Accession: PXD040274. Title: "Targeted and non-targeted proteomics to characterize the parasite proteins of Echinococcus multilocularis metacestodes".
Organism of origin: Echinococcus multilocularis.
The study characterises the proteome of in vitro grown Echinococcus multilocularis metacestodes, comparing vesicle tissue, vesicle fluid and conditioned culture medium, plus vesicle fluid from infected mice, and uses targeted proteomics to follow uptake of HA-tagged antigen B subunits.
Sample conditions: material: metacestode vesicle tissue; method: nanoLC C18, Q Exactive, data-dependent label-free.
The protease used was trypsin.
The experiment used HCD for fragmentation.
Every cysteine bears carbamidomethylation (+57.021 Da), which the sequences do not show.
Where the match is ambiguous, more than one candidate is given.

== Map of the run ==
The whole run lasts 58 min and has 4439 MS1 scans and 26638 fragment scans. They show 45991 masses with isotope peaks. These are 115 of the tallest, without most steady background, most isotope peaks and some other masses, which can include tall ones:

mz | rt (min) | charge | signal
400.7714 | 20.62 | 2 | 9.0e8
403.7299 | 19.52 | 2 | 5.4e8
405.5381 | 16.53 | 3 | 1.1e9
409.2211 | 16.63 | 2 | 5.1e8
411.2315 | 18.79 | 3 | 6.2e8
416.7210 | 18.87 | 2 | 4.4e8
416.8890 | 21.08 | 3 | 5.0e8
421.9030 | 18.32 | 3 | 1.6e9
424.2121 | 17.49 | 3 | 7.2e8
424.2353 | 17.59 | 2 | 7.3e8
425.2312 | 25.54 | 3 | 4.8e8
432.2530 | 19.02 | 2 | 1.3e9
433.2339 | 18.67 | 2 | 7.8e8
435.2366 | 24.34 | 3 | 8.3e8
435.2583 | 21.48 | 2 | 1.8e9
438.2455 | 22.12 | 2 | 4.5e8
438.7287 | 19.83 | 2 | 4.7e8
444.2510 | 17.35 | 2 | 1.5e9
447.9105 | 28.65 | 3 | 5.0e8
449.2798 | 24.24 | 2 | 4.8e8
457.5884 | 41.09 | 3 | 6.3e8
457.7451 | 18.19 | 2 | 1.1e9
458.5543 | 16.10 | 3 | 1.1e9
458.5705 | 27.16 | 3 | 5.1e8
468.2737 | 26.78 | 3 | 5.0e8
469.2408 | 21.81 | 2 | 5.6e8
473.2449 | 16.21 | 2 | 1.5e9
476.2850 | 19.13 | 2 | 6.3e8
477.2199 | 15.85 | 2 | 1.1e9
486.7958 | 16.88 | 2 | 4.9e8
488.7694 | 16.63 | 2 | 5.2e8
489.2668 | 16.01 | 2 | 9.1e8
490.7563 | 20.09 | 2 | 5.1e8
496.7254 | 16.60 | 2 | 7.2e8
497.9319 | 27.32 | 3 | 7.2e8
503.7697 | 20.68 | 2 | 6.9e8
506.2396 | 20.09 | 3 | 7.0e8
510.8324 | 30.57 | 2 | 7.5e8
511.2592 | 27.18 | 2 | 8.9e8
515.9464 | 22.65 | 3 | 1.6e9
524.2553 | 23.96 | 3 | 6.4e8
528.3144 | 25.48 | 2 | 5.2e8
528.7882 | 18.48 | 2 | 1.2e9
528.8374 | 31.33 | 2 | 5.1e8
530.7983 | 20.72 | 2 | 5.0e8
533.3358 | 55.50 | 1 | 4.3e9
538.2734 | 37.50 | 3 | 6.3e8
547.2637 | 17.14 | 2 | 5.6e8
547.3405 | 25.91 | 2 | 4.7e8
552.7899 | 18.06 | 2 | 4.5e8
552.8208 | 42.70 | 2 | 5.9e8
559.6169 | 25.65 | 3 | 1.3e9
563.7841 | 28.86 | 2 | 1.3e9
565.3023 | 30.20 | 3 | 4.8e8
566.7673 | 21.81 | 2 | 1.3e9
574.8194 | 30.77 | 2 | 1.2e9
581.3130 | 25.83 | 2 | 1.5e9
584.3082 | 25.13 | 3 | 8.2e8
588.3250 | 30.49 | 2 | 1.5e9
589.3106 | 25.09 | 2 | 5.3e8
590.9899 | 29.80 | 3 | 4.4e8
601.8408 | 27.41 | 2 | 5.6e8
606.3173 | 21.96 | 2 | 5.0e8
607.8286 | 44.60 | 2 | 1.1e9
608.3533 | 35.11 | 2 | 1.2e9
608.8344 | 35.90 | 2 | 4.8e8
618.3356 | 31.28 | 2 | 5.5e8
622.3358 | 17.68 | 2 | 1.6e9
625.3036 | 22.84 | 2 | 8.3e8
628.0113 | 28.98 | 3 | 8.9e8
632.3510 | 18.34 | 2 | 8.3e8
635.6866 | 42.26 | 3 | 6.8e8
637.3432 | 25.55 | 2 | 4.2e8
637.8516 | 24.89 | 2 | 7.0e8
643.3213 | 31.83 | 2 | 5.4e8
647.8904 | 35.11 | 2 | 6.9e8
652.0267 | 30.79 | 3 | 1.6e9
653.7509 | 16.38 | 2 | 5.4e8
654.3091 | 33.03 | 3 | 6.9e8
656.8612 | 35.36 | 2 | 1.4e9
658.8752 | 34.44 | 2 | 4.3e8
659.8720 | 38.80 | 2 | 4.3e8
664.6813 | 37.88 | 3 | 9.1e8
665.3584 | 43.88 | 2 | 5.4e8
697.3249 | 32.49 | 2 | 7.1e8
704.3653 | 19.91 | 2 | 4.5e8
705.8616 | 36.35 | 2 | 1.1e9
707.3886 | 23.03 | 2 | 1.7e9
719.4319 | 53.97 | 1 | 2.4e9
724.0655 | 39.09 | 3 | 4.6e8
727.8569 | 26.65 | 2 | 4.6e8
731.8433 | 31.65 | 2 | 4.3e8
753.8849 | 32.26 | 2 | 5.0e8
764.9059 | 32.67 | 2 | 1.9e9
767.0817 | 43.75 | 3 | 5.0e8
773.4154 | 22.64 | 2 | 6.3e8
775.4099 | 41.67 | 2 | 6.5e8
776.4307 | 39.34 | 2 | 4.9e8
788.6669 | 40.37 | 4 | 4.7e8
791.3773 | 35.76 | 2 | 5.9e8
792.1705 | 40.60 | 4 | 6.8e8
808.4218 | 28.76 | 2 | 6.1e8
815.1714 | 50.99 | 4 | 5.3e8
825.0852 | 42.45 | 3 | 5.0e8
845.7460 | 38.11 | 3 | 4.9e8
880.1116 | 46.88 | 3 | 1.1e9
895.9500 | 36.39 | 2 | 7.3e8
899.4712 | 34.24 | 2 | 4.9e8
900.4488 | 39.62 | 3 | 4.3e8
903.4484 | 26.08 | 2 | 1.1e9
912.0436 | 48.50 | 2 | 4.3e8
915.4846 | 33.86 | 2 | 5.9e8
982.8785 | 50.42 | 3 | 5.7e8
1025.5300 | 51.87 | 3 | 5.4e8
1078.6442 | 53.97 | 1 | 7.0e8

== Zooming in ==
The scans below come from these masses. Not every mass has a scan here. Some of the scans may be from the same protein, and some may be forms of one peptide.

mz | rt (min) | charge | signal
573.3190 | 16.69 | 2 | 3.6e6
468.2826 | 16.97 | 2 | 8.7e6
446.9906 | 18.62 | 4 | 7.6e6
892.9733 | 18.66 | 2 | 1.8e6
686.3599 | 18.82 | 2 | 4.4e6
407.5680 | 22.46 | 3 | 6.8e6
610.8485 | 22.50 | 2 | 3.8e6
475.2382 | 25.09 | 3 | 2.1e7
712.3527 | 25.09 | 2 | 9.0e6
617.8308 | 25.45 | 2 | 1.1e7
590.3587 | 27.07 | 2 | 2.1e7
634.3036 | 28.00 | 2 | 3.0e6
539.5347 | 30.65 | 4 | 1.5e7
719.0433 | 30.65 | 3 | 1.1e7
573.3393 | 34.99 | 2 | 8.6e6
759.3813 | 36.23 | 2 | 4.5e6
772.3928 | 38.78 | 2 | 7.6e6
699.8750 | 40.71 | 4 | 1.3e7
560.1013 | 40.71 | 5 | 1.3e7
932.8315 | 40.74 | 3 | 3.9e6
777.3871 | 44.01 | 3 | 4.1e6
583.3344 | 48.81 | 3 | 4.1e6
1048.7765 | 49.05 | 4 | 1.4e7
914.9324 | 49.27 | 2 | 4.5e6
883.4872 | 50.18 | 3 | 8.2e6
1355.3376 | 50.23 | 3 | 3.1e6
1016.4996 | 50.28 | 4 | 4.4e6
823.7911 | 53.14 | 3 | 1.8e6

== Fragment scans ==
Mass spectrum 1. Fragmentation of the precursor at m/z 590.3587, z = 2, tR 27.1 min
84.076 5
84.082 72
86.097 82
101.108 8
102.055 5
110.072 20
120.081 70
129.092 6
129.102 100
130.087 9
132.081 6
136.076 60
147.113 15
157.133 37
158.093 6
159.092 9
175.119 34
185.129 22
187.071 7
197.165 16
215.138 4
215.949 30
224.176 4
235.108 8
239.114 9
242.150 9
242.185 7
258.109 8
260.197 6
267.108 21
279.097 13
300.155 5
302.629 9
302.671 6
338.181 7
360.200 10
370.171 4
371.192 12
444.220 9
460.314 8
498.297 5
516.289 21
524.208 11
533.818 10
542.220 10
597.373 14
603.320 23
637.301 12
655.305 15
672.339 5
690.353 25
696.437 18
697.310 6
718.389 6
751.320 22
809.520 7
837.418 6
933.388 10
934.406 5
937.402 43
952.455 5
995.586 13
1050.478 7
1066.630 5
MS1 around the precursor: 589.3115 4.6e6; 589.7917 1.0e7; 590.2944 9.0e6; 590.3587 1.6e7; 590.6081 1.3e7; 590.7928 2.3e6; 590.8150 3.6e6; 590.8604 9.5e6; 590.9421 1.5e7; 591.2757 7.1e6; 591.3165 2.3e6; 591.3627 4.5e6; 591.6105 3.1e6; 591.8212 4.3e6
What each peak is:
147.113	y1 +K
260.197	y2 +L
460.314	y4 +TV
597.373	y5 +H
696.437	y6 +V
809.520	y7 +I
995.586	y9 +GE
498.297	y9++
1066.630	y10 +A
533.818	y10++
185.129	b2 +LA
242.150	b3 +G
371.192	b4 +E
129.102	y1-H2O
130.087	y1-NH3
157.133	a2
258.109	int(AGE)
300.155	int(GEI)
338.181	int(VHT)
84.082	immonium K-NH3
86.097	immonium L/I
101.108	immonium K
102.055	immonium E
110.072	immonium H
ID: LAGEIVHTVLK - 99%
Protein: Proliferation associated protein 2G4 (EmuJ_000781200, A0A068YAE1)
Probable co-eluting peptide: KIWCFGPDR, charge 2, m/z 589.79; its peaks: y1 175.119, b2 242.185, y4 444.220, y6 751.320, y7 937.402, y8 1050.478

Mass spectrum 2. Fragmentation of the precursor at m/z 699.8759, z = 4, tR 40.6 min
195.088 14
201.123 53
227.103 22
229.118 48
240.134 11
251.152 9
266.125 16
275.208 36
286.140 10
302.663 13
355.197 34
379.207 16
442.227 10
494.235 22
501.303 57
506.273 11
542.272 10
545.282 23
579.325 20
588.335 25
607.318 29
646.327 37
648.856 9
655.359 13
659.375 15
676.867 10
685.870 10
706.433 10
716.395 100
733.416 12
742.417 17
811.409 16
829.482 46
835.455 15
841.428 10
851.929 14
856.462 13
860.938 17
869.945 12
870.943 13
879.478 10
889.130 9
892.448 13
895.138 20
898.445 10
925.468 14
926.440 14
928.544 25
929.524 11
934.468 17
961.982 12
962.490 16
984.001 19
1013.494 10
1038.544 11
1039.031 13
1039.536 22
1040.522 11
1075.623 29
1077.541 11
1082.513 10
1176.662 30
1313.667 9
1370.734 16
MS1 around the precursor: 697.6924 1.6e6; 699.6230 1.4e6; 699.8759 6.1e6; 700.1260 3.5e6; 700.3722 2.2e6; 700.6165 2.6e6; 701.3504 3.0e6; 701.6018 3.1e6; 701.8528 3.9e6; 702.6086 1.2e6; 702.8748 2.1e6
What each peak is:
275.208	y2 +KK
501.303	y4 +PE
251.152	y4++
588.335	y5 +S
659.375	y6 +A
716.395	y7 +G
829.482	y8 +I
928.544	y9 +V
1075.623	y10 +F
1176.662	y11 +T
1370.734	y13 +GH
685.870	y13++
742.417	y14++ +I
835.455	y16++ +SV
1038.544	y20++
856.462	y25+++
229.118	b2 +ID
607.318	b6
892.448	b9 +IDG
1039.536	b10 +F
860.938	b17++
934.468	b18++ +F
984.001	b19++ +V
648.856	y12-NH3++
676.867	y13-H2O++
733.416	y14-H2O++
851.929	b17-H2O++
925.468	b18-H2O++
201.123	a2
579.325	a6
195.088	int(GH)
227.103	int(PE)
266.125	int(GAH)
286.140	int(DLG)
355.197	int(PEK)
379.207	int(LGAH)
442.227	int(SPEK)
ID: IDLGAHIDGFSSVIGHTFVIGASPEKK isolated at M+1 - 99%
Protein: Proliferation associated protein 2G4 (EmuJ_000781200, A0A068YAE1)

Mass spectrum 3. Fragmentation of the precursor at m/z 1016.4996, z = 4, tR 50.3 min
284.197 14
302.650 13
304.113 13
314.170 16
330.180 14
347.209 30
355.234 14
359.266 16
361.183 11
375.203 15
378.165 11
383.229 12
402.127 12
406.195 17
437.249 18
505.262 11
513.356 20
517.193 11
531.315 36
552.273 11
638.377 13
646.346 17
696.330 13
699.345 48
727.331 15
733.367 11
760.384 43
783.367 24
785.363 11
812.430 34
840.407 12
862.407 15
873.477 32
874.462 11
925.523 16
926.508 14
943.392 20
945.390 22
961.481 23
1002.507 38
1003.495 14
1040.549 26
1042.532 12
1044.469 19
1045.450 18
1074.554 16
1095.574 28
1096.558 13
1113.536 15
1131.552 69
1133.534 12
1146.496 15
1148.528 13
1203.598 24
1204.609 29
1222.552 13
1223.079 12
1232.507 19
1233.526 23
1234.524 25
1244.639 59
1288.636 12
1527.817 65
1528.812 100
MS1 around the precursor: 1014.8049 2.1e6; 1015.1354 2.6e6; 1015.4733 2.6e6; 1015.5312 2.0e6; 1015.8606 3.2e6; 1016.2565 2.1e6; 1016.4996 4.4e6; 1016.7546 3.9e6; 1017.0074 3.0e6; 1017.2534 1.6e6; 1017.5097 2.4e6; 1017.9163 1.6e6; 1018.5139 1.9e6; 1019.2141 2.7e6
What each peak is:
359.266	y3 +LVK
531.315	y5 +GD
646.346	y6 +D
760.384	y7 +N
873.477	y8 +L
1002.507	y9 +E
1131.552	y10 +E
1244.639	y11 +I
1042.532	y19++
375.203	b4
1113.536	y10-H2O
925.523	b10-H2O
1040.549	b11-NH3
1223.079	b23-NH3++
347.209	a4
383.229	int(PTAI)
402.127	int(NDGD)
ID: GVAFPTAISVNNFICHYSPISGEENIIEELNDGDLVK isolated at M+1 - 55%; GVAFPTAISVNN[+0.9840]FICHYSPISGEENIIEELNDGDLVK - 15%; GVAFPTAISVN[+0.9840]NFICHYSPISGEENIIEELNDGDLVK - 15%; none of these - 15%
The 1 Da shift has two readings: isotope or deamidation.
Protein: Proliferation associated protein 2G4 (EmuJ_000781200, A0A068YAE1)

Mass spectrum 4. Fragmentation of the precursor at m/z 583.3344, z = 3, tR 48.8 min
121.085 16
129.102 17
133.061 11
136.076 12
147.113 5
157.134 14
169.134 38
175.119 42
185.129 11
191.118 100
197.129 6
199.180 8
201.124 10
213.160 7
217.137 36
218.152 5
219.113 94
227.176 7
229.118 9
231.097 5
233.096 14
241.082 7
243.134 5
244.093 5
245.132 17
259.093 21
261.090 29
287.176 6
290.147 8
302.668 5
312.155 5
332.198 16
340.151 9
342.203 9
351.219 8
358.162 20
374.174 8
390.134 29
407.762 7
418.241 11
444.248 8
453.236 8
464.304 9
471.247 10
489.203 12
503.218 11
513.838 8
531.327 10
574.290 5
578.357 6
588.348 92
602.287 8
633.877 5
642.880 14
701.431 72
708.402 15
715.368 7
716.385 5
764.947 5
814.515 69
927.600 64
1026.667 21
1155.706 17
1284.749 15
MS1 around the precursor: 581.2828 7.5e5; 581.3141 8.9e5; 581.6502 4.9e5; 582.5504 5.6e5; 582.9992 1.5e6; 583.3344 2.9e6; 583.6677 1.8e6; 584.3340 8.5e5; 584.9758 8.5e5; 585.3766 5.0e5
What each peak is:
175.119	y1 +R
290.147	y2 +D
418.241	y3 +K
531.327	y4 +L
588.348	y5 +G
701.431	y6 +L
351.219	y6++
814.515	y7 +L
407.762	y7++
927.600	y8 +L
464.304	y8++
1026.667	y9 +V
513.838	y9++
1155.706	y10 +E
578.357	y10++
1284.749	y11 +E
642.880	y11++
708.402	y12++ +M
764.947	y13++ +L
219.113	b2 +FA
332.198	b3 +L
633.877	y11-H2O++
191.118	a2
157.134	int(AL-CO)
185.129	int(AL)
199.180	int(LL-CO)
201.124	int(EV-CO)
213.160	int(VL)
217.137	int(LM-CO)
227.176	int(LL)
229.118	int(EV)
231.097	int(EE-CO)
233.096	int(ME-CO)
241.082	int(EE-H2O)
245.132	int(LM)
259.093	int(EE)
261.090	int(ME)
340.151	int(EEV-H2O)
342.203	int(EVL)
358.162	int(EEV)
374.174	int(LME)
390.134	int(MEE)
471.247	int(EEVL)
489.203	int(MEEV)
503.218	int(LMEE)
ID: FALMEEVLLLGLKDR isolated at M+1 - 99%
Protein: Golgi phosphoprotein 3 (EmuJ_000983300, A0A068YC54)

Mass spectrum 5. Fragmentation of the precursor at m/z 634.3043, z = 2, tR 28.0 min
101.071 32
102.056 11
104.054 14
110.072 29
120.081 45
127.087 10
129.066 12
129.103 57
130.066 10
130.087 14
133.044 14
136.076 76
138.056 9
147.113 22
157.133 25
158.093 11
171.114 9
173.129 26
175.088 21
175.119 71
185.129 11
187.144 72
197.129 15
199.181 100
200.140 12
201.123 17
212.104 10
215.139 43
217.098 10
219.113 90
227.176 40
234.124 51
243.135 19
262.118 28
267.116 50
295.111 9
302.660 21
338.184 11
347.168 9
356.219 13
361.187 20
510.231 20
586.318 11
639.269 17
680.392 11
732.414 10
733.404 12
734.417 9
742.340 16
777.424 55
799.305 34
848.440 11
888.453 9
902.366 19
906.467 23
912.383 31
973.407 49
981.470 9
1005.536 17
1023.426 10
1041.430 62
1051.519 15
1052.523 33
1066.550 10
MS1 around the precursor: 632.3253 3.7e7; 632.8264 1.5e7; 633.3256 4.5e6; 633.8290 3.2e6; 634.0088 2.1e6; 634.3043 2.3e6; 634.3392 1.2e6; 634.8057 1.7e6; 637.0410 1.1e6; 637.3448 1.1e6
What each peak is:
175.119	y1 +R
347.168	y3 +GD
510.231	y4 +Y
639.269	y5 +E
799.305	y6 +C
912.383	y7 +L
1041.430	y8 +E
227.176	b2 +II
356.219	b3 +E
158.093	y1-NH3
1023.426	y8-H2O
199.181	a2
102.056	immonium E
133.044	immonium C(cam)
136.076	immonium Y
ID: IIELCEYGDR - 99%
Protein: Proliferation associated protein 2G4 (EmuJ_000781200, A0A068YAE1)

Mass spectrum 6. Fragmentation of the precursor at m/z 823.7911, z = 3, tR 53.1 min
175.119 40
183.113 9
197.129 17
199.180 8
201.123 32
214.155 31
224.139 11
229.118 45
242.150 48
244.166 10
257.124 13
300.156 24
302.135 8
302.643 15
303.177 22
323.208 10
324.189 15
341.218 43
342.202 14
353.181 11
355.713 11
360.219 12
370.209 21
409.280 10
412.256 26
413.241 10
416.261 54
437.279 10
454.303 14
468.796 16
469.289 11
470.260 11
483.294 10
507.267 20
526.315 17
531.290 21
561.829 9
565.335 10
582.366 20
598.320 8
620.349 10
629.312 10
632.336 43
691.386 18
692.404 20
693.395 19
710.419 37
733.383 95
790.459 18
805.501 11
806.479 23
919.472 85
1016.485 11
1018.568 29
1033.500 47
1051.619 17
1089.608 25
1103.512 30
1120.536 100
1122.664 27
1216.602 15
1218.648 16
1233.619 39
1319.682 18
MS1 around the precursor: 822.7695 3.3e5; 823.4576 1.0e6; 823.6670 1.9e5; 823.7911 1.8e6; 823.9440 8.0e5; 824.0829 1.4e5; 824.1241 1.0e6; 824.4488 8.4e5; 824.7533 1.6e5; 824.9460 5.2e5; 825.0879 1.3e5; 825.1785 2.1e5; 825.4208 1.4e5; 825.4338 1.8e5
What each peak is:
175.119	y1 +R
303.177	y2 +Q
416.261	y3 +I
531.290	y4 +D
632.336	y5 +T
733.383	y6 +T
919.472	y7 +W
1033.500	y8 +N
1120.536	y9 +S
1233.619	y10 +L
242.150	b2 +QL
341.218	b3 +V
454.303	b4 +I
582.366	b5 +Q
710.419	b6 +Q
1051.619	b9 +IID
1016.485	y8-NH3
1103.512	y9-NH3
1216.602	y10-NH3
224.139	b2-H2O
323.208	b3-H2O
324.189	b3-NH3
437.279	b4-NH3
565.335	b5-NH3
692.404	b6-H2O
693.395	b6-NH3
805.501	b7-H2O
806.479	b7-NH3
214.155	a2
183.113	int(LS-H2O)
201.123	int(LS)
229.118	int(ID)
257.124	int(QQ)
300.156	int(IDA)
342.202	int(IID)
370.209	int(IQQ)
413.241	int(IIDA)
470.260	int(QIID)
483.294	int(IQQI)
ID: QLVIQQIIDALLSNWTTDIQR isolated at M+1 - 99%
Protein: Golgi phosphoprotein 3 (EmuJ_000983300, A0A068YC54)

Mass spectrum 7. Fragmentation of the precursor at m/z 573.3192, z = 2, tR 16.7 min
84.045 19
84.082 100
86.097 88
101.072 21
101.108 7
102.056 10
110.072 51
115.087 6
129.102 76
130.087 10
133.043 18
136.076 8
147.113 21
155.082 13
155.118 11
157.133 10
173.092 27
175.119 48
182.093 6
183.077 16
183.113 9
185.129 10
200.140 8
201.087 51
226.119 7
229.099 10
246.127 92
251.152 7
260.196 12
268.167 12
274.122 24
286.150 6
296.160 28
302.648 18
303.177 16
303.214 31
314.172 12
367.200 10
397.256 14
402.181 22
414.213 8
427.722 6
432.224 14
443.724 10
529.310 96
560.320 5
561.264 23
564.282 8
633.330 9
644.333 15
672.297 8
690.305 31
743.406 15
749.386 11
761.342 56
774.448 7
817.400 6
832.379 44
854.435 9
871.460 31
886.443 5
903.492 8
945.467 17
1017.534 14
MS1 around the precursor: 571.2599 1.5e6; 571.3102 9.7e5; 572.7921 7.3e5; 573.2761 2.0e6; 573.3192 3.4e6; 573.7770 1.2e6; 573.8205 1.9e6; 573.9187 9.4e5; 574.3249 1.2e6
What each peak is:
147.113	y1 +K
260.196	y2 +L
397.256	y3 +H
560.320	y4 +Y
774.448	y6 +TL
903.492	y7 +E
1017.534	y8 +N
749.386	b6
886.443	b7 +H
443.724	b7++
129.102	y1-H2O
130.087	y1-NH3
226.119	b2-NH3
101.108	a1
84.045	immonium E-H2O
84.082	immonium K-NH3
86.097	immonium L/I
102.056	immonium E
110.072	immonium H
136.076	immonium Y
ID: KNETLYHLK - 99%
Protein: Proliferation associated protein 2G4 (EmuJ_000781200, A0A068YAE1)
Probable co-eluting peptide: CLQVDPEKR, charge 2, m/z 572.79; its peaks: y1 175.119, b2 274.122, y2 303.214, b3 402.181, y4 529.310, y5 644.333, y6 743.406, y7 871.460

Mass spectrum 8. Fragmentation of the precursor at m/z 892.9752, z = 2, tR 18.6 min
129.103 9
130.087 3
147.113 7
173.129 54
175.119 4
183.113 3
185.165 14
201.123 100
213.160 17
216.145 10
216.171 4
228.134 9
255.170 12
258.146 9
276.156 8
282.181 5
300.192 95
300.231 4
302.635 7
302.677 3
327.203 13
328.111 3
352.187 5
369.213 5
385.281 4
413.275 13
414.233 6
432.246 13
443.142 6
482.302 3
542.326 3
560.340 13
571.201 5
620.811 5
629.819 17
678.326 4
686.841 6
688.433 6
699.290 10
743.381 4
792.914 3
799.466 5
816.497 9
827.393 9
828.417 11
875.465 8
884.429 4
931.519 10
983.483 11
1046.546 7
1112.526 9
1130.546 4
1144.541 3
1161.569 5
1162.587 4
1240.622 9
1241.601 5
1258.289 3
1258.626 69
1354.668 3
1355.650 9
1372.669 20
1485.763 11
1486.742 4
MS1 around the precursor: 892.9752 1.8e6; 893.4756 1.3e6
What each peak is:
147.113	y1 +K
276.156	y2 +E
432.246	y4 +GV
560.340	y5 +K
688.433	y6 +K
816.497	y7 +Q
931.519	y8 +D
1046.546	y9 +D
1161.569	y10 +D
1258.626	y11 +P
629.819	y11++
1372.669	y12 +N
686.841	y12++
1485.763	y13 +L
743.381	y13++
792.914	y14++ +V
201.123	b2 +SI
300.192	b3 +V
413.275	b4 +L
129.103	y1-H2O
130.087	y1-NH3
258.146	y2-H2O
414.233	y4-H2O
542.326	y5-H2O
799.466	y7-NH3
1144.541	y10-NH3
1240.622	y11-H2O
1241.601	y11-NH3
620.811	y11-H2O++
1354.668	y12-H2O
1355.650	y12-NH3
678.326	y12-NH3++
183.113	b2-H2O
282.181	b3-H2O
173.129	a2
385.281	a4
185.165	int(IV-CO)
213.160	int(IV)
228.134	int(LN)
327.203	int(VLN)
328.111	int(PDD)
443.142	int(PDDD)
571.201	int(PDDDQ)
699.290	int(PDDDQK)
ID: SIVLNPDDDQKKGVEK - 99%
Protein: Proliferation associated protein 2G4 (EmuJ_000781200, A0A068YAE1)

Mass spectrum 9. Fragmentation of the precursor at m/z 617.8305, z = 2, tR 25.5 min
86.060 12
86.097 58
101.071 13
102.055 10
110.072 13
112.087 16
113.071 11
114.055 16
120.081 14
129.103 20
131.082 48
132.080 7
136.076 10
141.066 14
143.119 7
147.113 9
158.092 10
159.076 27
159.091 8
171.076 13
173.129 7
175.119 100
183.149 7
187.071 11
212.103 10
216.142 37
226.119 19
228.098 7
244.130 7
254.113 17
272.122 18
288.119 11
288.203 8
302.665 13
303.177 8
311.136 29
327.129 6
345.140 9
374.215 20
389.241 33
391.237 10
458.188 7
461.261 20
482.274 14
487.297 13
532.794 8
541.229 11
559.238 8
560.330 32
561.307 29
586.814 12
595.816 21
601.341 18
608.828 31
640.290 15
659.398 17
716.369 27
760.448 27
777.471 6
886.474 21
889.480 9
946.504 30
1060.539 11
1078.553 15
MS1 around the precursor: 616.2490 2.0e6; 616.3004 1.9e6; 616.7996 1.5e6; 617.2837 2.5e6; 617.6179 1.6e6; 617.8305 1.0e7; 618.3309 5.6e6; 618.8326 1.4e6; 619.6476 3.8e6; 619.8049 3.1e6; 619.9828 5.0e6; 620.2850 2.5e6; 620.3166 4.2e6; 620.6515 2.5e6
What each peak is:
175.119	y1 +R
777.471	y6
389.241	y6++
482.274	y8++ +GE
532.794	y9++ +T
561.307	y10++ +G
114.055	b1 +[+42.0106]-A
171.076	b2 +G
272.122	b3 +T
458.188	b5 +GE
559.238	b6 +T
1060.539	b10
158.092	y1-NH3
461.261	y3-NH3
560.330	y4-NH3
659.398	y5-NH3
760.448	y6-NH3
889.480	y7-NH3
946.504	y8-NH3
254.113	b3-H2O
311.136	b4-H2O
541.229	b6-H2O
640.290	b7-H2O
86.060	a1
244.130	a3
608.828	parent-H2O++
131.082	int(GT-CO)
141.066	int(GT-H2O)
159.076	int(GT)
187.071	int(GE)
288.119	int(TGE)
345.140	int(GTGE)
102.055	immonium E
112.087	immonium R-NH3
120.081	immonium F
ID: [+42.0106]-AGTGETVVFRR - 99%
Protein: Golgi phosphoprotein 3 (EmuJ_000983300, A0A068YC54)

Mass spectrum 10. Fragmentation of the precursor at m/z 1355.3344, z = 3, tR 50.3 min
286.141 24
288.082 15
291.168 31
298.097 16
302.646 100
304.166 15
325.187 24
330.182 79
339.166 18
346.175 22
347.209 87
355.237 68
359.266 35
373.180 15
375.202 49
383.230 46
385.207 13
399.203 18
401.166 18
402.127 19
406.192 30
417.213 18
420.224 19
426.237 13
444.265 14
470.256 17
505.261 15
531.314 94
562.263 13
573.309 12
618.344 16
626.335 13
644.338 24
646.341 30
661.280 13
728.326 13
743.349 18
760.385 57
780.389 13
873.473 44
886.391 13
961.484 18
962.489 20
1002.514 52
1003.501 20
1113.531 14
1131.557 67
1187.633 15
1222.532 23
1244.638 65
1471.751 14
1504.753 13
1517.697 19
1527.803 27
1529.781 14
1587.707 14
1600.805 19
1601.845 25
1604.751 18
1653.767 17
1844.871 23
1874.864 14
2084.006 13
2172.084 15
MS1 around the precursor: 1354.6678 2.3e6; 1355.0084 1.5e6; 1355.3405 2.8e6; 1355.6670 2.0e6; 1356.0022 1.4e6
What each peak is:
359.266	y3 +LVK
531.314	y5 +GD
646.341	y6 +D
760.385	y7 +N
873.473	y8 +L
1002.514	y9 +E
1131.557	y10 +E
1244.638	y11 +I
1471.751	y13 +NI
1600.805	y14 +E
375.202	b4
573.309	b6 +PT
644.338	b7 +A
743.349	y7-NH3
1113.531	y10-H2O
626.335	b7-H2O
1874.864	b17-NH3
2172.084	b20-NH3
347.209	a4
286.141	int(GDL)
288.082	int(DGD)
346.175	int(FPT)
383.230	int(PTAI)
385.207	int(SPIS)
401.166	int(DGDL)
402.127	int(NDGD)
417.213	int(AFPT)
ID: GVAFPTAISVNNFICHYSPISGEENIIEELNDGDLVK isolated at M+2 - 45%; GVAFPTAISVN[+0.9840]NFICHYSPISGEENIIEELNDGDLVK isolated at M+1 - 20%; GVAFPTAISVNN[+0.9840]FICHYSPISGEENIIEELNDGDLVK isolated at M+1 - 20%
The 1 Da shift has two readings: isotope or deamidation.
Protein: Proliferation associated protein 2G4 (EmuJ_000781200, A0A068YAE1)

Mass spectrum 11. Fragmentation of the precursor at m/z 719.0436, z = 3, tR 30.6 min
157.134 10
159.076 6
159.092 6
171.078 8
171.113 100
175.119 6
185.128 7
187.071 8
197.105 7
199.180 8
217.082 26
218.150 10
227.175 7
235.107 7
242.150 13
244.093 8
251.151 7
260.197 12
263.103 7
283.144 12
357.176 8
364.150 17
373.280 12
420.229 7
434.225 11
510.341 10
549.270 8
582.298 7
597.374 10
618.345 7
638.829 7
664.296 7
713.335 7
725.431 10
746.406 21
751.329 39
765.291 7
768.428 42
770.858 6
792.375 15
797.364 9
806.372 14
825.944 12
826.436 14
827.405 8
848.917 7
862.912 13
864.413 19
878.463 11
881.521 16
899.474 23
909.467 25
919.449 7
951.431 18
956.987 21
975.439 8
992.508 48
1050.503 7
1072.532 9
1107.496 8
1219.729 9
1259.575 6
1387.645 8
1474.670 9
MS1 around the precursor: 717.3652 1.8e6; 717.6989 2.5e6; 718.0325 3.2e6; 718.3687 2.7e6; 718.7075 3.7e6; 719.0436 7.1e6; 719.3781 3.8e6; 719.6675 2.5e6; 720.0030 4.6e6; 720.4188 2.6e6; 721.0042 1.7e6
What each peak is:
260.197	y2 +LK
373.280	y3 +L
510.341	y4 +H
597.374	y5 +S
725.431	y6 +Q
881.521	y8 +GV
768.428	y13++
825.944	y14++ +D
899.474	y15++ +F
956.987	y16++ +D
992.508	y17++ +A
171.113	b2 +AV
242.150	b3 +A
357.176	b4 +D
770.858	b14-NH3++
159.076	int(AD-CO)
187.071	int(AD)
199.180	int(LL-CO)
227.175	int(LL)
235.107	int(DF-CO)
251.151	int(HL)
263.103	int(DF)
ID: AVADFDCRPIQGVQSHLLK isolated at M+1 - 99%
Protein: Proliferation associated protein 2G4 (EmuJ_000781200, A0A068YAE1)

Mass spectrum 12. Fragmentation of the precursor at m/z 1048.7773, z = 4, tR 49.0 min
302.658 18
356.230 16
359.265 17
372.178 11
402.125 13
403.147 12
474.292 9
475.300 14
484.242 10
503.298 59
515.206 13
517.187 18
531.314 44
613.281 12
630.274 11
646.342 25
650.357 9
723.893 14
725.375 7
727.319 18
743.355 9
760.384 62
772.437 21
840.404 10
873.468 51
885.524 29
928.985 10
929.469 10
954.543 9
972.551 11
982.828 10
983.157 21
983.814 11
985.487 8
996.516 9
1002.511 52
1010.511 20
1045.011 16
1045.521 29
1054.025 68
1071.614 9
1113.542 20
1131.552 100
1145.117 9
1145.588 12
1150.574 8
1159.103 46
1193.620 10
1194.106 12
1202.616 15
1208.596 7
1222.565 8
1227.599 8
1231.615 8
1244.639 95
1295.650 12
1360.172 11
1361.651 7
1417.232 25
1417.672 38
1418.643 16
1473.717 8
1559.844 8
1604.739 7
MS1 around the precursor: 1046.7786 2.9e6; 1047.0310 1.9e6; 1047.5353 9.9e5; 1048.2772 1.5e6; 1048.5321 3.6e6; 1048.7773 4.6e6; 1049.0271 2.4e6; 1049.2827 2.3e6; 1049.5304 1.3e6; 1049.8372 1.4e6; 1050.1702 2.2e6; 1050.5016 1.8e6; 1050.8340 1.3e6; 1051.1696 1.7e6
What each peak is:
359.265	y3 +LVK
474.292	y4 +D
531.314	y5 +G
646.342	y6 +D
760.384	y7 +N
873.468	y8 +L
1002.511	y9 +E
1131.552	y10 +E
1244.639	y11 +I
356.230	b4
503.298	b5 +F
772.437	b8 +PTA
885.524	b9 +I
972.551	b10 +S
1071.614	b11 +V
650.357	b13++ +NN
723.893	b14++ +F
1559.844	b15 +I
928.985	b17++ +CH
1010.511	b18++ +Y
1054.025	b19++ +S
1159.103	b21++ +PI
1202.616	b22++ +S
1295.650	b24++ +GE
1360.172	b25++ +E
1473.717	b27++ +NI
982.828	b27+++
743.355	y7-NH3
372.178	y7-NH3++
985.487	y9-NH3
1113.542	y10-H2O
1227.599	y11-NH3
954.543	b10-H2O
1045.011	b19-H2O++
1045.521	b19-NH3++
1150.574	b21-NH3++
1194.106	b22-NH3++
475.300	a5
402.125	int(NDGD)
403.147	int(SGEE)
484.242	int(PISGE)
613.281	int(PISGEE)
983.157	b27+++ 13C
ID: KGVAFPTAISVNNFICHYSPISGEENIIEELNDGDLVK isolated at M+2 - 95%
Protein: Proliferation associated protein 2G4 (EmuJ_000781200, A0A068YAE1)

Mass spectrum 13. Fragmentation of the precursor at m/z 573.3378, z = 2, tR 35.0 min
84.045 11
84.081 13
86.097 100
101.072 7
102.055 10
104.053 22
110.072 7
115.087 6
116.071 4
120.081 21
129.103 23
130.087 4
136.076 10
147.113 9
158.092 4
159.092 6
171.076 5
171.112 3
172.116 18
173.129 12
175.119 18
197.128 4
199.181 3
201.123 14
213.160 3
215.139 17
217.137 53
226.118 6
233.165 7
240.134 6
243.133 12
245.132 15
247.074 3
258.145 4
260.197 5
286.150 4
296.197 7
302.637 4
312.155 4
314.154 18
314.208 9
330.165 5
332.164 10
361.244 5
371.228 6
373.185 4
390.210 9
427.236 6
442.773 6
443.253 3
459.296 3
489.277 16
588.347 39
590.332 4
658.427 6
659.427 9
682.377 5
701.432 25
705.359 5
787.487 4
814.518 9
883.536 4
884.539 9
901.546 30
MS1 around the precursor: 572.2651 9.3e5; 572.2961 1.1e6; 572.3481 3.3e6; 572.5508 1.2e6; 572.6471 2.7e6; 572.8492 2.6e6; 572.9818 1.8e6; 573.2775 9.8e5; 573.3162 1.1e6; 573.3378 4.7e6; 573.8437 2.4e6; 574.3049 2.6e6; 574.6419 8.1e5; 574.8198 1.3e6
What each peak is:
175.119	y1 +R
390.210	y3 +SQ
489.277	y4 +V
588.347	y5 +V
701.432	y6 +I
814.518	y7 +L
901.546	y8 +S
245.132	b2 +ML
332.164	b3 +S
158.092	y1-NH3
286.150	y2-NH3
373.185	y3-NH3
883.536	y8-H2O
314.154	b3-H2O
427.236	b4-H2O
217.137	a2
173.129	int(LS-CO)
201.123	int(LS)
213.160	int(IV)
296.197	int(LSL-H2O)
314.208	int(LSL)
84.045	immonium Q-NH3
86.097	immonium L/I
101.072	immonium Q
104.053	immonium M
ID: MLSLIVVSQR - 99%
Protein: Golgi phosphoprotein 3 (EmuJ_000983300, A0A068YC54)
Probable co-eluting peptide: ESIEKLPTLDMAQLK, charge 3, m/z 572.65; its peaks: y1 147.113, y2 260.197, b3 330.165, y4 459.296, y5 590.332, y6 705.359

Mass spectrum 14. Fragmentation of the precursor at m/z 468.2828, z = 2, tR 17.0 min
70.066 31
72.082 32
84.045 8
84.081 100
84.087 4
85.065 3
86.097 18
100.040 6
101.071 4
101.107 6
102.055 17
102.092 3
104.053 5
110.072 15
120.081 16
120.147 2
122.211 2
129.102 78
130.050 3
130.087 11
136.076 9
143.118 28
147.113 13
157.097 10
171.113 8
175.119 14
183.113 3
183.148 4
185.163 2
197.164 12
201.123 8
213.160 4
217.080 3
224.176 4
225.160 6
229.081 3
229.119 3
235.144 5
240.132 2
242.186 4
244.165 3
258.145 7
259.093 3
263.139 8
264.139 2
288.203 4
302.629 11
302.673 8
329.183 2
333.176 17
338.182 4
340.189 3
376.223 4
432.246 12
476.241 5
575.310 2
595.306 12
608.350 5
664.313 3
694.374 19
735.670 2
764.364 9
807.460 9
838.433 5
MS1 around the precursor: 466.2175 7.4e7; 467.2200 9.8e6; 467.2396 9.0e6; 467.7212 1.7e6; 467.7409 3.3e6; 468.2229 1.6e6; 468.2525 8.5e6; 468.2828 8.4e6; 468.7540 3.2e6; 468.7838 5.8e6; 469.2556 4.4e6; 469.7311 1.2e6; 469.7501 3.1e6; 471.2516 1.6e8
What each peak is:
147.113	y1 +K
333.176	y3 +GE
432.246	y4 +V
595.306	y5 +Y
694.374	y6 +V
807.460	y7 +L
242.186	b2 +KL
129.102	y1-H2O
130.087	y1-NH3
258.145	y2-H2O
224.176	b2-H2O
225.160	b2-NH3
101.107	a1
376.223	int(LVY)
72.082	immonium V
84.045	immonium E-H2O
84.081	immonium K-NH3
86.097	immonium L/I
102.055	immonium E
136.076	immonium Y
ID: KLVYVGEK - 99%
Protein: Proliferation associated protein 2G4 (EmuJ_000781200, A0A068YAE1)

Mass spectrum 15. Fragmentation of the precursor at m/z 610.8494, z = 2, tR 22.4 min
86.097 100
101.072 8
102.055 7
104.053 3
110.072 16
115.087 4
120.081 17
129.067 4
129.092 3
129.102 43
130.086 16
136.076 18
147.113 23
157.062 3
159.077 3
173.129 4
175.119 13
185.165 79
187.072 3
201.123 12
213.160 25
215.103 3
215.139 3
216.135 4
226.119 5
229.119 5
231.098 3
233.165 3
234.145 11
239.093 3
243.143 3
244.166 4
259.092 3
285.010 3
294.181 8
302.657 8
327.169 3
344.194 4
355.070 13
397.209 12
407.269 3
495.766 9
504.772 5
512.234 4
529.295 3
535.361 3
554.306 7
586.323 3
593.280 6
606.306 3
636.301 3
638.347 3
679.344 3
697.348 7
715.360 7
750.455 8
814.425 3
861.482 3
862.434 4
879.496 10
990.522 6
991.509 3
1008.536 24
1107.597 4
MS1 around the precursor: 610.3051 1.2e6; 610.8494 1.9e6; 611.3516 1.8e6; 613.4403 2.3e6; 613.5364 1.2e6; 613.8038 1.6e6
What each peak is:
147.113	y1 +K
294.181	y2 +F
407.269	y3 +L
535.361	y4 +K
750.455	y6 +TN
879.496	y7 +E
1008.536	y8 +E
504.772	y8++
1107.597	y9 +V
554.306	y9++
213.160	b2 +IV
814.425	b7
129.102	y1-H2O
130.086	y1-NH3
861.482	y7-H2O
990.522	y8-H2O
991.509	y8-NH3
495.766	y8-H2O++
185.165	a2
201.123	int(VE-CO)
229.119	int(VE)
231.098	int(ET)
243.143	int(NK)
259.092	int(EE)
344.194	int(TNK)
86.097	immonium L/I
102.055	immonium E
120.081	immonium F
ID: IVEETNKLFK - 99%
Protein: Proliferation associated protein 2G4 (EmuJ_000781200, A0A068YAE1)

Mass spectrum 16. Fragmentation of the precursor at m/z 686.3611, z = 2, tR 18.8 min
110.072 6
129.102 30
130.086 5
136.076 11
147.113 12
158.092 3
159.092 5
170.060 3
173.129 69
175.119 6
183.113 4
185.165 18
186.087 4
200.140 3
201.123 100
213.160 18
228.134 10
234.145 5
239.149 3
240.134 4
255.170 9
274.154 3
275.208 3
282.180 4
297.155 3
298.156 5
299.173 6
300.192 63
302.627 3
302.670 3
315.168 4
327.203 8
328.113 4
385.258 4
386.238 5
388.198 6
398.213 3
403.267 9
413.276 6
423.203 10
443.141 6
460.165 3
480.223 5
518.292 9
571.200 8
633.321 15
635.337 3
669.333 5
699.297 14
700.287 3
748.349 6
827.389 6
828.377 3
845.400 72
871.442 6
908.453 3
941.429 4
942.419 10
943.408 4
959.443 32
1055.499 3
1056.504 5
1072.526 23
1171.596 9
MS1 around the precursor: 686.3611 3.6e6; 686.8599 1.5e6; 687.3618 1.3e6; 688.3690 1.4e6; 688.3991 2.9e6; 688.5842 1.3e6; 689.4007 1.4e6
Relative to scan 8, the neutral mass is about 413.23 Da lighter. Recurring here: scan 8's b2, b3, b4 and y1. Shifted by that mass: scan 8's y6 to 275.208 (y2 here), y7 to 403.267 (y3 here), y8 to 518.292 (y4 here), y9 to 633.321 (y5 here), y10 to 748.349 (y6 here).
What each peak is:
147.113	y1 +K
275.208	y2 +K
403.267	y3 +Q
518.292	y4 +D
633.321	y5 +D
748.349	y6 +D
845.400	y7 +P
423.203	y7++
959.443	y8 +N
480.223	y8++
1072.526	y9 +L
1171.596	y10 +V
201.123	b2 +SI
300.192	b3 +V
413.276	b4 +L
129.102	y1-H2O
130.086	y1-NH3
385.258	y3-H2O
386.238	y3-NH3
827.389	y7-H2O
828.377	y7-NH3
941.429	y8-H2O
942.419	y8-NH3
1055.499	y9-NH3
183.113	b2-H2O
282.180	b3-H2O
173.129	a2
185.165	int(IV-CO)
200.140	int(LN-CO)
213.160	int(IV)
228.134	int(LN)
327.203	int(VLN)
328.113	int(PDD)
443.141	int(PDDD)
571.200	int(PDDDQ)
699.297	int(PDDDQK)
ID: SIVLNPDDDQKK - 99%
Protein: Proliferation associated protein 2G4 (EmuJ_000781200, A0A068YAE1)

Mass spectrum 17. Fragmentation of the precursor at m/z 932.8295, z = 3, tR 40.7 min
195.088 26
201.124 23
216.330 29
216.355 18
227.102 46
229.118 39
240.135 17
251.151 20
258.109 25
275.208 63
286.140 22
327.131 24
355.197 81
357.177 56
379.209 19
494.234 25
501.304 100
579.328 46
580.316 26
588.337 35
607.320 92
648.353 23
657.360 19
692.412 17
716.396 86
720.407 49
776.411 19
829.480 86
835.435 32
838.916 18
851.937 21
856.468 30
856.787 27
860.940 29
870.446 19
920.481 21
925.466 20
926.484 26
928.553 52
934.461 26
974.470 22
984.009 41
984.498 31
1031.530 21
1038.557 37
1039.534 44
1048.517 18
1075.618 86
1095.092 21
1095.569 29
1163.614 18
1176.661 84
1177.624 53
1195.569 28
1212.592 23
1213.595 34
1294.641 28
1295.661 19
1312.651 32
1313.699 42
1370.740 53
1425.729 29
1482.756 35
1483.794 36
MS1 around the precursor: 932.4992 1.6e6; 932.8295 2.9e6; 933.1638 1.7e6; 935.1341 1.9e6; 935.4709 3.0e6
What each peak is:
275.208	y2 +KK
501.304	y4 +PE
251.151	y4++
588.337	y5 +S
716.396	y7 +GA
829.480	y8 +I
928.553	y9 +V
1075.618	y10 +F
1176.661	y11 +T
1313.699	y12 +H
657.360	y12++
1370.740	y13 +G
1038.557	y20++
1095.092	y21++ +I
1163.614	y22++ +H
229.118	b2 +ID
607.320	b6
720.407	b7 +I
835.435	b8 +D
1039.534	b10 +GF
1213.595	b12 +SS
1312.651	b13 +V
1425.729	b14 +I
1482.756	b15 +G
860.940	b17++ +HT
934.461	b18++ +F
984.009	b19++ +V
580.316	y11-NH3++
648.353	y12-H2O++
1195.569	b12-H2O
1294.641	b13-H2O
851.937	b17-H2O++
925.466	b18-H2O++
1031.530	b20-H2O++
1095.569	b22-H2O++
201.124	a2
579.328	a6
692.412	a7
926.484	parent-H2O+++
195.088	int(GH)
227.102	int(PE)
286.140	int(DLG)
355.197	int(PEK)
357.177	int(DLGA)
379.209	int(LGAH)
ID: IDLGAHIDGFSSVIGHTFVIGASPEKK isolated at M+1 - 99%
Protein: Proliferation associated protein 2G4 (EmuJ_000781200, A0A068YAE1)

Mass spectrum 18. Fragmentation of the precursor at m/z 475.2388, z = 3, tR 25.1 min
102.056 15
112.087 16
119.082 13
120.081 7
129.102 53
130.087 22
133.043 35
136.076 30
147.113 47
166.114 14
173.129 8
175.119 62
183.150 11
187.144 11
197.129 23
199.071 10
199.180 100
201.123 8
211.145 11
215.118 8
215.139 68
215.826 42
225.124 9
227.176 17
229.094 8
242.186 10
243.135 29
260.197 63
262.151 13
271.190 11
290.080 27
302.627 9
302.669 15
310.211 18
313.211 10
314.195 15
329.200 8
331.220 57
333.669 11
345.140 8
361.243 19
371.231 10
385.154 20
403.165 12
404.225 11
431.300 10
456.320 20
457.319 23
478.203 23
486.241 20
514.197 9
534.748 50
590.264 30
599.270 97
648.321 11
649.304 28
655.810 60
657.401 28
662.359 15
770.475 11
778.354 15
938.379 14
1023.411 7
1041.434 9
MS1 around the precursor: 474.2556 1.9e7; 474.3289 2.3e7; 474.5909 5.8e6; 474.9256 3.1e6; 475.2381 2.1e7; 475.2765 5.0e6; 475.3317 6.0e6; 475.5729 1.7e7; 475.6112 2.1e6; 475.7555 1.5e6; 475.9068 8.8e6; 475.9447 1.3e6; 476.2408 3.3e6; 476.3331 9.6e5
What each peak is:
175.119	y1 +R
331.220	y2 +R
166.114	y2++
333.669	y5++ +YGD
478.203	y7++ +CE
534.748	y8++ +L
599.270	y9++ +E
655.810	y10++ +I
227.176	b2 +II
313.211	y2-H2O
314.195	y2-NH3
486.241	y4-NH3
243.135	y4-H2O++
648.321	y5-H2O
649.304	y5-NH3
778.354	y6-NH3
938.379	y7-NH3
590.264	y9-H2O++
199.180	a2
290.080	int(CE)
385.154	int(ELC-H2O)
403.165	int(ELC)
102.056	immonium E
112.087	immonium R-NH3
133.043	immonium C(cam)
136.076	immonium Y
ID: IIELCEYGDRR - 99%
Protein: Proliferation associated protein 2G4 (EmuJ_000781200, A0A068YAE1)

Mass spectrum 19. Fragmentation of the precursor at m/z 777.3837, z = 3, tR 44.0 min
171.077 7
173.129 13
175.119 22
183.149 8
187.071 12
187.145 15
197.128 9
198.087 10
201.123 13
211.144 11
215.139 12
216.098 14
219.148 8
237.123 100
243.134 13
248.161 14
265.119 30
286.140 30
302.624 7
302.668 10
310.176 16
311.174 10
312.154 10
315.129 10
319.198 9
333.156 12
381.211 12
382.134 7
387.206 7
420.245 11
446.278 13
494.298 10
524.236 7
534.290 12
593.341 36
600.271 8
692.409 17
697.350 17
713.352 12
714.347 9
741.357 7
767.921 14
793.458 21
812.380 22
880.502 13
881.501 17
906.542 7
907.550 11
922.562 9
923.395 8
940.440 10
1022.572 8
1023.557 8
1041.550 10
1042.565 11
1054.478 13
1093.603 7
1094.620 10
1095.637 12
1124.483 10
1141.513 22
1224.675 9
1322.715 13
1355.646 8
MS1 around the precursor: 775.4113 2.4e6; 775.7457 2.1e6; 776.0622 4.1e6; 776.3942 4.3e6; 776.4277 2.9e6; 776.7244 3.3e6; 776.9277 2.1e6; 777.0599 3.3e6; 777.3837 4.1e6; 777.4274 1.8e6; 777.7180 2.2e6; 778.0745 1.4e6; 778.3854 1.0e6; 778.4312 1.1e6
What each peak is:
248.161	y2 +TK
319.198	y3 +A
420.245	y4 +T
534.290	y5 +N
697.350	y6 +Y
812.380	y7 +D
940.440	y8 +Q
1054.478	y9 +N
1141.513	y10 +S
1355.646	y12 +TL
187.071	b2 +AD
286.140	b3 +V
713.352	b7
1124.483	y10-NH3
381.211	b4-H2O
315.129	int(ENA)
333.156	int(NAF)
ID: ADVLENAFLTLSNQDYNTATK isolated at M+2 - 98%
Protein: Golgi phosphoprotein 3 (EmuJ_000983300, A0A068YC54)

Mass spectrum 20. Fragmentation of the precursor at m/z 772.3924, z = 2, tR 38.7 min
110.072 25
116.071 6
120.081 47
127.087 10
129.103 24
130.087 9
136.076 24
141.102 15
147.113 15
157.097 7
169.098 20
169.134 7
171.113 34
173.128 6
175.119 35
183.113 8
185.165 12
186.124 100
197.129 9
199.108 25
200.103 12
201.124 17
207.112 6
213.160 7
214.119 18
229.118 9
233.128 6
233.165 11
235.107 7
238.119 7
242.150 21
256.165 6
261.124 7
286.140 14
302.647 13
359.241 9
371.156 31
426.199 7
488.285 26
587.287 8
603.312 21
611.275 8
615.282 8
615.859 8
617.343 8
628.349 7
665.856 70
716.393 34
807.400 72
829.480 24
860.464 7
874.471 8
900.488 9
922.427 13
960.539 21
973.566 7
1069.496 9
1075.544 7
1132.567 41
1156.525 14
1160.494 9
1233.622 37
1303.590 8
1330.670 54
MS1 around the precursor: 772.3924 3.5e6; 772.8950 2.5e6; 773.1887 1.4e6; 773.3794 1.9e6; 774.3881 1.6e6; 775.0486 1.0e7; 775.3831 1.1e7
What each peak is:
175.119	y1 +R
359.241	y3 +AL
488.285	y4 +E
603.312	y5 +D
716.393	y6 +L
829.480	y7 +L
1075.544	y9 +DM
1132.567	y10 +G
1233.622	y11 +T
1330.670	y12 +P
214.119	b2 +NV
186.124	a2
371.156	int(PTGD)
615.282	int(PTGDML)
ID: NVPTGDMLLDEALR - 99%
Protein: Golgi phosphoprotein 3 (EmuJ_000983300, A0A068YC54)

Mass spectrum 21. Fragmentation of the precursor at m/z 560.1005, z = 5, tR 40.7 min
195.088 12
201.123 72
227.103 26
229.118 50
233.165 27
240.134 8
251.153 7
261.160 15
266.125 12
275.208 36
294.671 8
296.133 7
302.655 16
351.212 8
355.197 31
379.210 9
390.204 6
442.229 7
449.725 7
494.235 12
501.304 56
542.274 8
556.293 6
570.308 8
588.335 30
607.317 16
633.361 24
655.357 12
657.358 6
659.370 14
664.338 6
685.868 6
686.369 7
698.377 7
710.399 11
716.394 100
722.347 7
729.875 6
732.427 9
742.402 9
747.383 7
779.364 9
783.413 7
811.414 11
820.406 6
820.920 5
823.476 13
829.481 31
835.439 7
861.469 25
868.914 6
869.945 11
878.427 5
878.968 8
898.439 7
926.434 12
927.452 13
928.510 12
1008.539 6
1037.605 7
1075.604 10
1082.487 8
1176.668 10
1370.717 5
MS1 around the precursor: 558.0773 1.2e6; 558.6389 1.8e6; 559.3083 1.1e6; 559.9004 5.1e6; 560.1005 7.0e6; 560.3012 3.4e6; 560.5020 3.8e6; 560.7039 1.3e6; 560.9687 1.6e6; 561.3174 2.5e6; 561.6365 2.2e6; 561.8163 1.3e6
What each peak is:
275.208	y2 +KK
501.304	y4 +PE
251.153	y4++
588.335	y5 +S
294.671	y5++
659.370	y6 +A
716.394	y7 +G
829.481	y8 +I
1075.604	y10 +FV
1176.668	y11 +T
657.358	y12++ +H
1370.717	y13 +G
685.868	y13++
878.968	y17++
229.118	b2 +ID
607.317	b6
835.439	b8 +ID
698.377	y7-H2O
201.123	a2
556.293	parent-H2O^5
195.088	int(GH)
227.103	int(PE)
266.125	int(GAH)
296.133	int(GHT)
355.197	int(PEK)
379.210	int(LGAH)
442.229	int(SPEK)
686.369	y13++ 13C
ID: IDLGAHIDGFSSVIGHTFVIGASPEKK isolated at M+1 - 99%
Protein: Proliferation associated protein 2G4 (EmuJ_000781200, A0A068YAE1)

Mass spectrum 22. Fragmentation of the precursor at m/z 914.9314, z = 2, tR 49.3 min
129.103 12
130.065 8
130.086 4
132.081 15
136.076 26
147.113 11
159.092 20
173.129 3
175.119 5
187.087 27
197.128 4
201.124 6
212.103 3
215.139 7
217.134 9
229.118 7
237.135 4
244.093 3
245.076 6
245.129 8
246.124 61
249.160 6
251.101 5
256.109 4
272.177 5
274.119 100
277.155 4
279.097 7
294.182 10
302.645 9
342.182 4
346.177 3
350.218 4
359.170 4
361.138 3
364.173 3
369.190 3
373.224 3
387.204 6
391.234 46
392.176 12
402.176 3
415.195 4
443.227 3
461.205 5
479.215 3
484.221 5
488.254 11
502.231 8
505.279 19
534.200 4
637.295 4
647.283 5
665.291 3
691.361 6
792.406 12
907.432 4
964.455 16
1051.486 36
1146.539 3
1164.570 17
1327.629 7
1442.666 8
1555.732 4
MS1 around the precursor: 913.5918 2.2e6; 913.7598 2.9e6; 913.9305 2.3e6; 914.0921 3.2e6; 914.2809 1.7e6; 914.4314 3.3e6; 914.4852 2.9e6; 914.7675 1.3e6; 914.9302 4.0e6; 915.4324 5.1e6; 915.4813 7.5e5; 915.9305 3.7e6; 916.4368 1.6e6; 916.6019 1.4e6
What each peak is:
147.113	y1 +K
294.182	y2 +F
391.234	y3 +P
505.279	y4 +N
691.361	y5 +W
792.406	y6 +T
907.432	y7 +D
964.455	y8 +G
1051.486	y9 +S
1164.570	y10 +L
1327.629	y11 +Y
1442.666	y12 +D
1555.732	y13 +I
274.119	b2 +SW
387.204	b3 +I
502.231	b4 +D
665.291	b5 +Y
129.103	y1-H2O
130.086	y1-NH3
277.155	y2-NH3
373.224	y3-H2O
488.254	y4-NH3
256.109	b2-H2O
369.190	b3-H2O
484.221	b4-H2O
647.283	b5-H2O
246.124	a2
637.295	a5
173.129	int(LS-CO)
201.124	int(LS)
212.103	int(NP)
217.134	int(PF-CO)
229.118	int(ID)
245.129	int(PF)
251.101	int(DY-CO)
279.097	int(DY)
359.170	int(NPF)
361.138	int(SGDT)
402.176	int(TWN)
415.195	int(WID)
479.215	int(DYLS)
136.076	immonium Y
159.092	immonium W
ID: SWIDYLSGDTWNPFK - 99%
Protein: Golgi phosphoprotein 3 (EmuJ_000983300, A0A068YC54)

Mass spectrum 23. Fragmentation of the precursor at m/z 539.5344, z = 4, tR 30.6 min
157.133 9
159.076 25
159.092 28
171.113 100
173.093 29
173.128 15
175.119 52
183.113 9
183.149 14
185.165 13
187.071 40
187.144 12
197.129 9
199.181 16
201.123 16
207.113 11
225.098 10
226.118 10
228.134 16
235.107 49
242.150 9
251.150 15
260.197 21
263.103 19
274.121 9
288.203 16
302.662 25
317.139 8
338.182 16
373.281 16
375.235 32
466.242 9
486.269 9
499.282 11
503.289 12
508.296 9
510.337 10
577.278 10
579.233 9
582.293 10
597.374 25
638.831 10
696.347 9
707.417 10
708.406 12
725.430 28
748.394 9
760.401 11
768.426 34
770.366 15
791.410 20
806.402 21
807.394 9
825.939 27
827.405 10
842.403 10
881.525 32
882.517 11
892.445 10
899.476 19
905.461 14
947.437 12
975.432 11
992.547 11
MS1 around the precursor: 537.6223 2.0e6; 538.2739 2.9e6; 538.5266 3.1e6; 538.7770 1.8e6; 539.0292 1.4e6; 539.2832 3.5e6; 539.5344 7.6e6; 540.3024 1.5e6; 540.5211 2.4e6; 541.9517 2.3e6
What each peak is:
260.197	y2 +LK
373.281	y3 +L
187.144	y3++
510.337	y4 +H
597.374	y5 +S
725.430	y6 +Q
881.525	y8 +GV
768.426	y13++
825.939	y14++ +D
899.476	y15++ +F
171.113	b2 +AV
242.150	b3 +A
707.417	y6-H2O
708.406	y6-NH3
992.547	y9-NH3
770.366	b14-H2O++
338.182	int(SHL)
466.242	int(QSHL)
579.233	int(FDCR)
ID: AVADFDCRPIQGVQSHLLK isolated at M+1 - 99%
Protein: Proliferation associated protein 2G4 (EmuJ_000781200, A0A068YAE1)

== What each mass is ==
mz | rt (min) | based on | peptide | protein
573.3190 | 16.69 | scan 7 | KNETLYHLK | Proliferation associated protein 2G4 (A0A068YAE1)
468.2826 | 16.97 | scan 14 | KLVYVGEK | Proliferation associated protein 2G4 (A0A068YAE1)
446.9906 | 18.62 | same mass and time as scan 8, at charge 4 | SIVLNPDDDQKKGVEK | Proliferation associated protein 2G4 (A0A068YAE1)
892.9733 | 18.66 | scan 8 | SIVLNPDDDQKKGVEK | Proliferation associated protein 2G4 (A0A068YAE1)
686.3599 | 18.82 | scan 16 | SIVLNPDDDQKK | Proliferation associated protein 2G4 (A0A068YAE1)
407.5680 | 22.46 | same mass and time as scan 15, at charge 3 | IVEETNKLFK | Proliferation associated protein 2G4 (A0A068YAE1)
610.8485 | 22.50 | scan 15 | IVEETNKLFK | Proliferation associated protein 2G4 (A0A068YAE1)
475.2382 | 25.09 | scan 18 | IIELCEYGDRR | Proliferation associated protein 2G4 (A0A068YAE1)
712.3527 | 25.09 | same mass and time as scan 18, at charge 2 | IIELCEYGDRR | Proliferation associated protein 2G4 (A0A068YAE1)
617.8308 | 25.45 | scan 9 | [+42.0106]-AGTGETVVFRR | Golgi phosphoprotein 3 (A0A068YC54)
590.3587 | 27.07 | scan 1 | LAGEIVHTVLK | Proliferation associated protein 2G4 (A0A068YAE1)
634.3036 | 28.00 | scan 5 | IIELCEYGDR | Proliferation associated protein 2G4 (A0A068YAE1)
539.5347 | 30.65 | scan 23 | AVADFDCRPIQGVQSHLLK isolated at M+1 | Proliferation associated protein 2G4 (A0A068YAE1)
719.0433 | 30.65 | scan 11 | AVADFDCRPIQGVQSHLLK isolated at M+1 | Proliferation associated protein 2G4 (A0A068YAE1)
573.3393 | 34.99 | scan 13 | MLSLIVVSQR | Golgi phosphoprotein 3 (A0A068YC54)
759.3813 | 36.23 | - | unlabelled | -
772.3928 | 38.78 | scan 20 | NVPTGDMLLDEALR | Golgi phosphoprotein 3 (A0A068YC54)
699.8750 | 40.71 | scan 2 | IDLGAHIDGFSSVIGHTFVIGASPEKK isolated at M+1 | Proliferation associated protein 2G4 (A0A068YAE1)
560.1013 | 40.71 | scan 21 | IDLGAHIDGFSSVIGHTFVIGASPEKK isolated at M+1 | Proliferation associated protein 2G4 (A0A068YAE1)
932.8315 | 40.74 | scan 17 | IDLGAHIDGFSSVIGHTFVIGASPEKK isolated at M+1 | Proliferation associated protein 2G4 (A0A068YAE1)
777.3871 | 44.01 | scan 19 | ADVLENAFLTLSNQDYNTATK isolated at M+2 | Golgi phosphoprotein 3 (A0A068YC54)
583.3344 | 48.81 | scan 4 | FALMEEVLLLGLKDR isolated at M+1 | Golgi phosphoprotein 3 (A0A068YC54)
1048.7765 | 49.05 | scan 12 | KGVAFPTAISVNNFICHYSPISGEENIIEELNDGDLVK isolated at M+2 | Proliferation associated protein 2G4 (A0A068YAE1)
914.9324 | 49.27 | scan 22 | SWIDYLSGDTWNPFK | Golgi phosphoprotein 3 (A0A068YC54)
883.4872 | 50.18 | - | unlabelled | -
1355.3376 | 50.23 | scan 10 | GVAFPTAISVNNFICHYSPISGEENIIEELNDGDLVK isolated at M+2 (uncertain) | Proliferation associated protein 2G4 (A0A068YAE1)
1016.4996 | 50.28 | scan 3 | GVAFPTAISVNNFICHYSPISGEENIIEELNDGDLVK isolated at M+1 (uncertain) | Proliferation associated protein 2G4 (A0A068YAE1)
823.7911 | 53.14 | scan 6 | QLVIQQIIDALLSNWTTDIQR isolated at M+1 | Golgi phosphoprotein 3 (A0A068YC54)

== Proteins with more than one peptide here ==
- Scans 1, 2, 3, 5, 7, 8, 10, 11, 12, 14, 15, 16, 17, 18, 21 and 23: 12 peptides of Proliferation associated protein 2G4 (EmuJ_000781200, A0A068YAE1). These scans cover residues 23-33, 45-65, 72-136, 175-217 and 251-259 of its 388 residues.
- Scans 4, 6, 9, 13, 19, 20 and 22: 7 peptides of Golgi phosphoprotein 3 (EmuJ_000983300, A0A068YC54). These scans cover residues 2-12, 43-57, 107-120, 132-146, 192-212 and 217-247 of its 279 residues.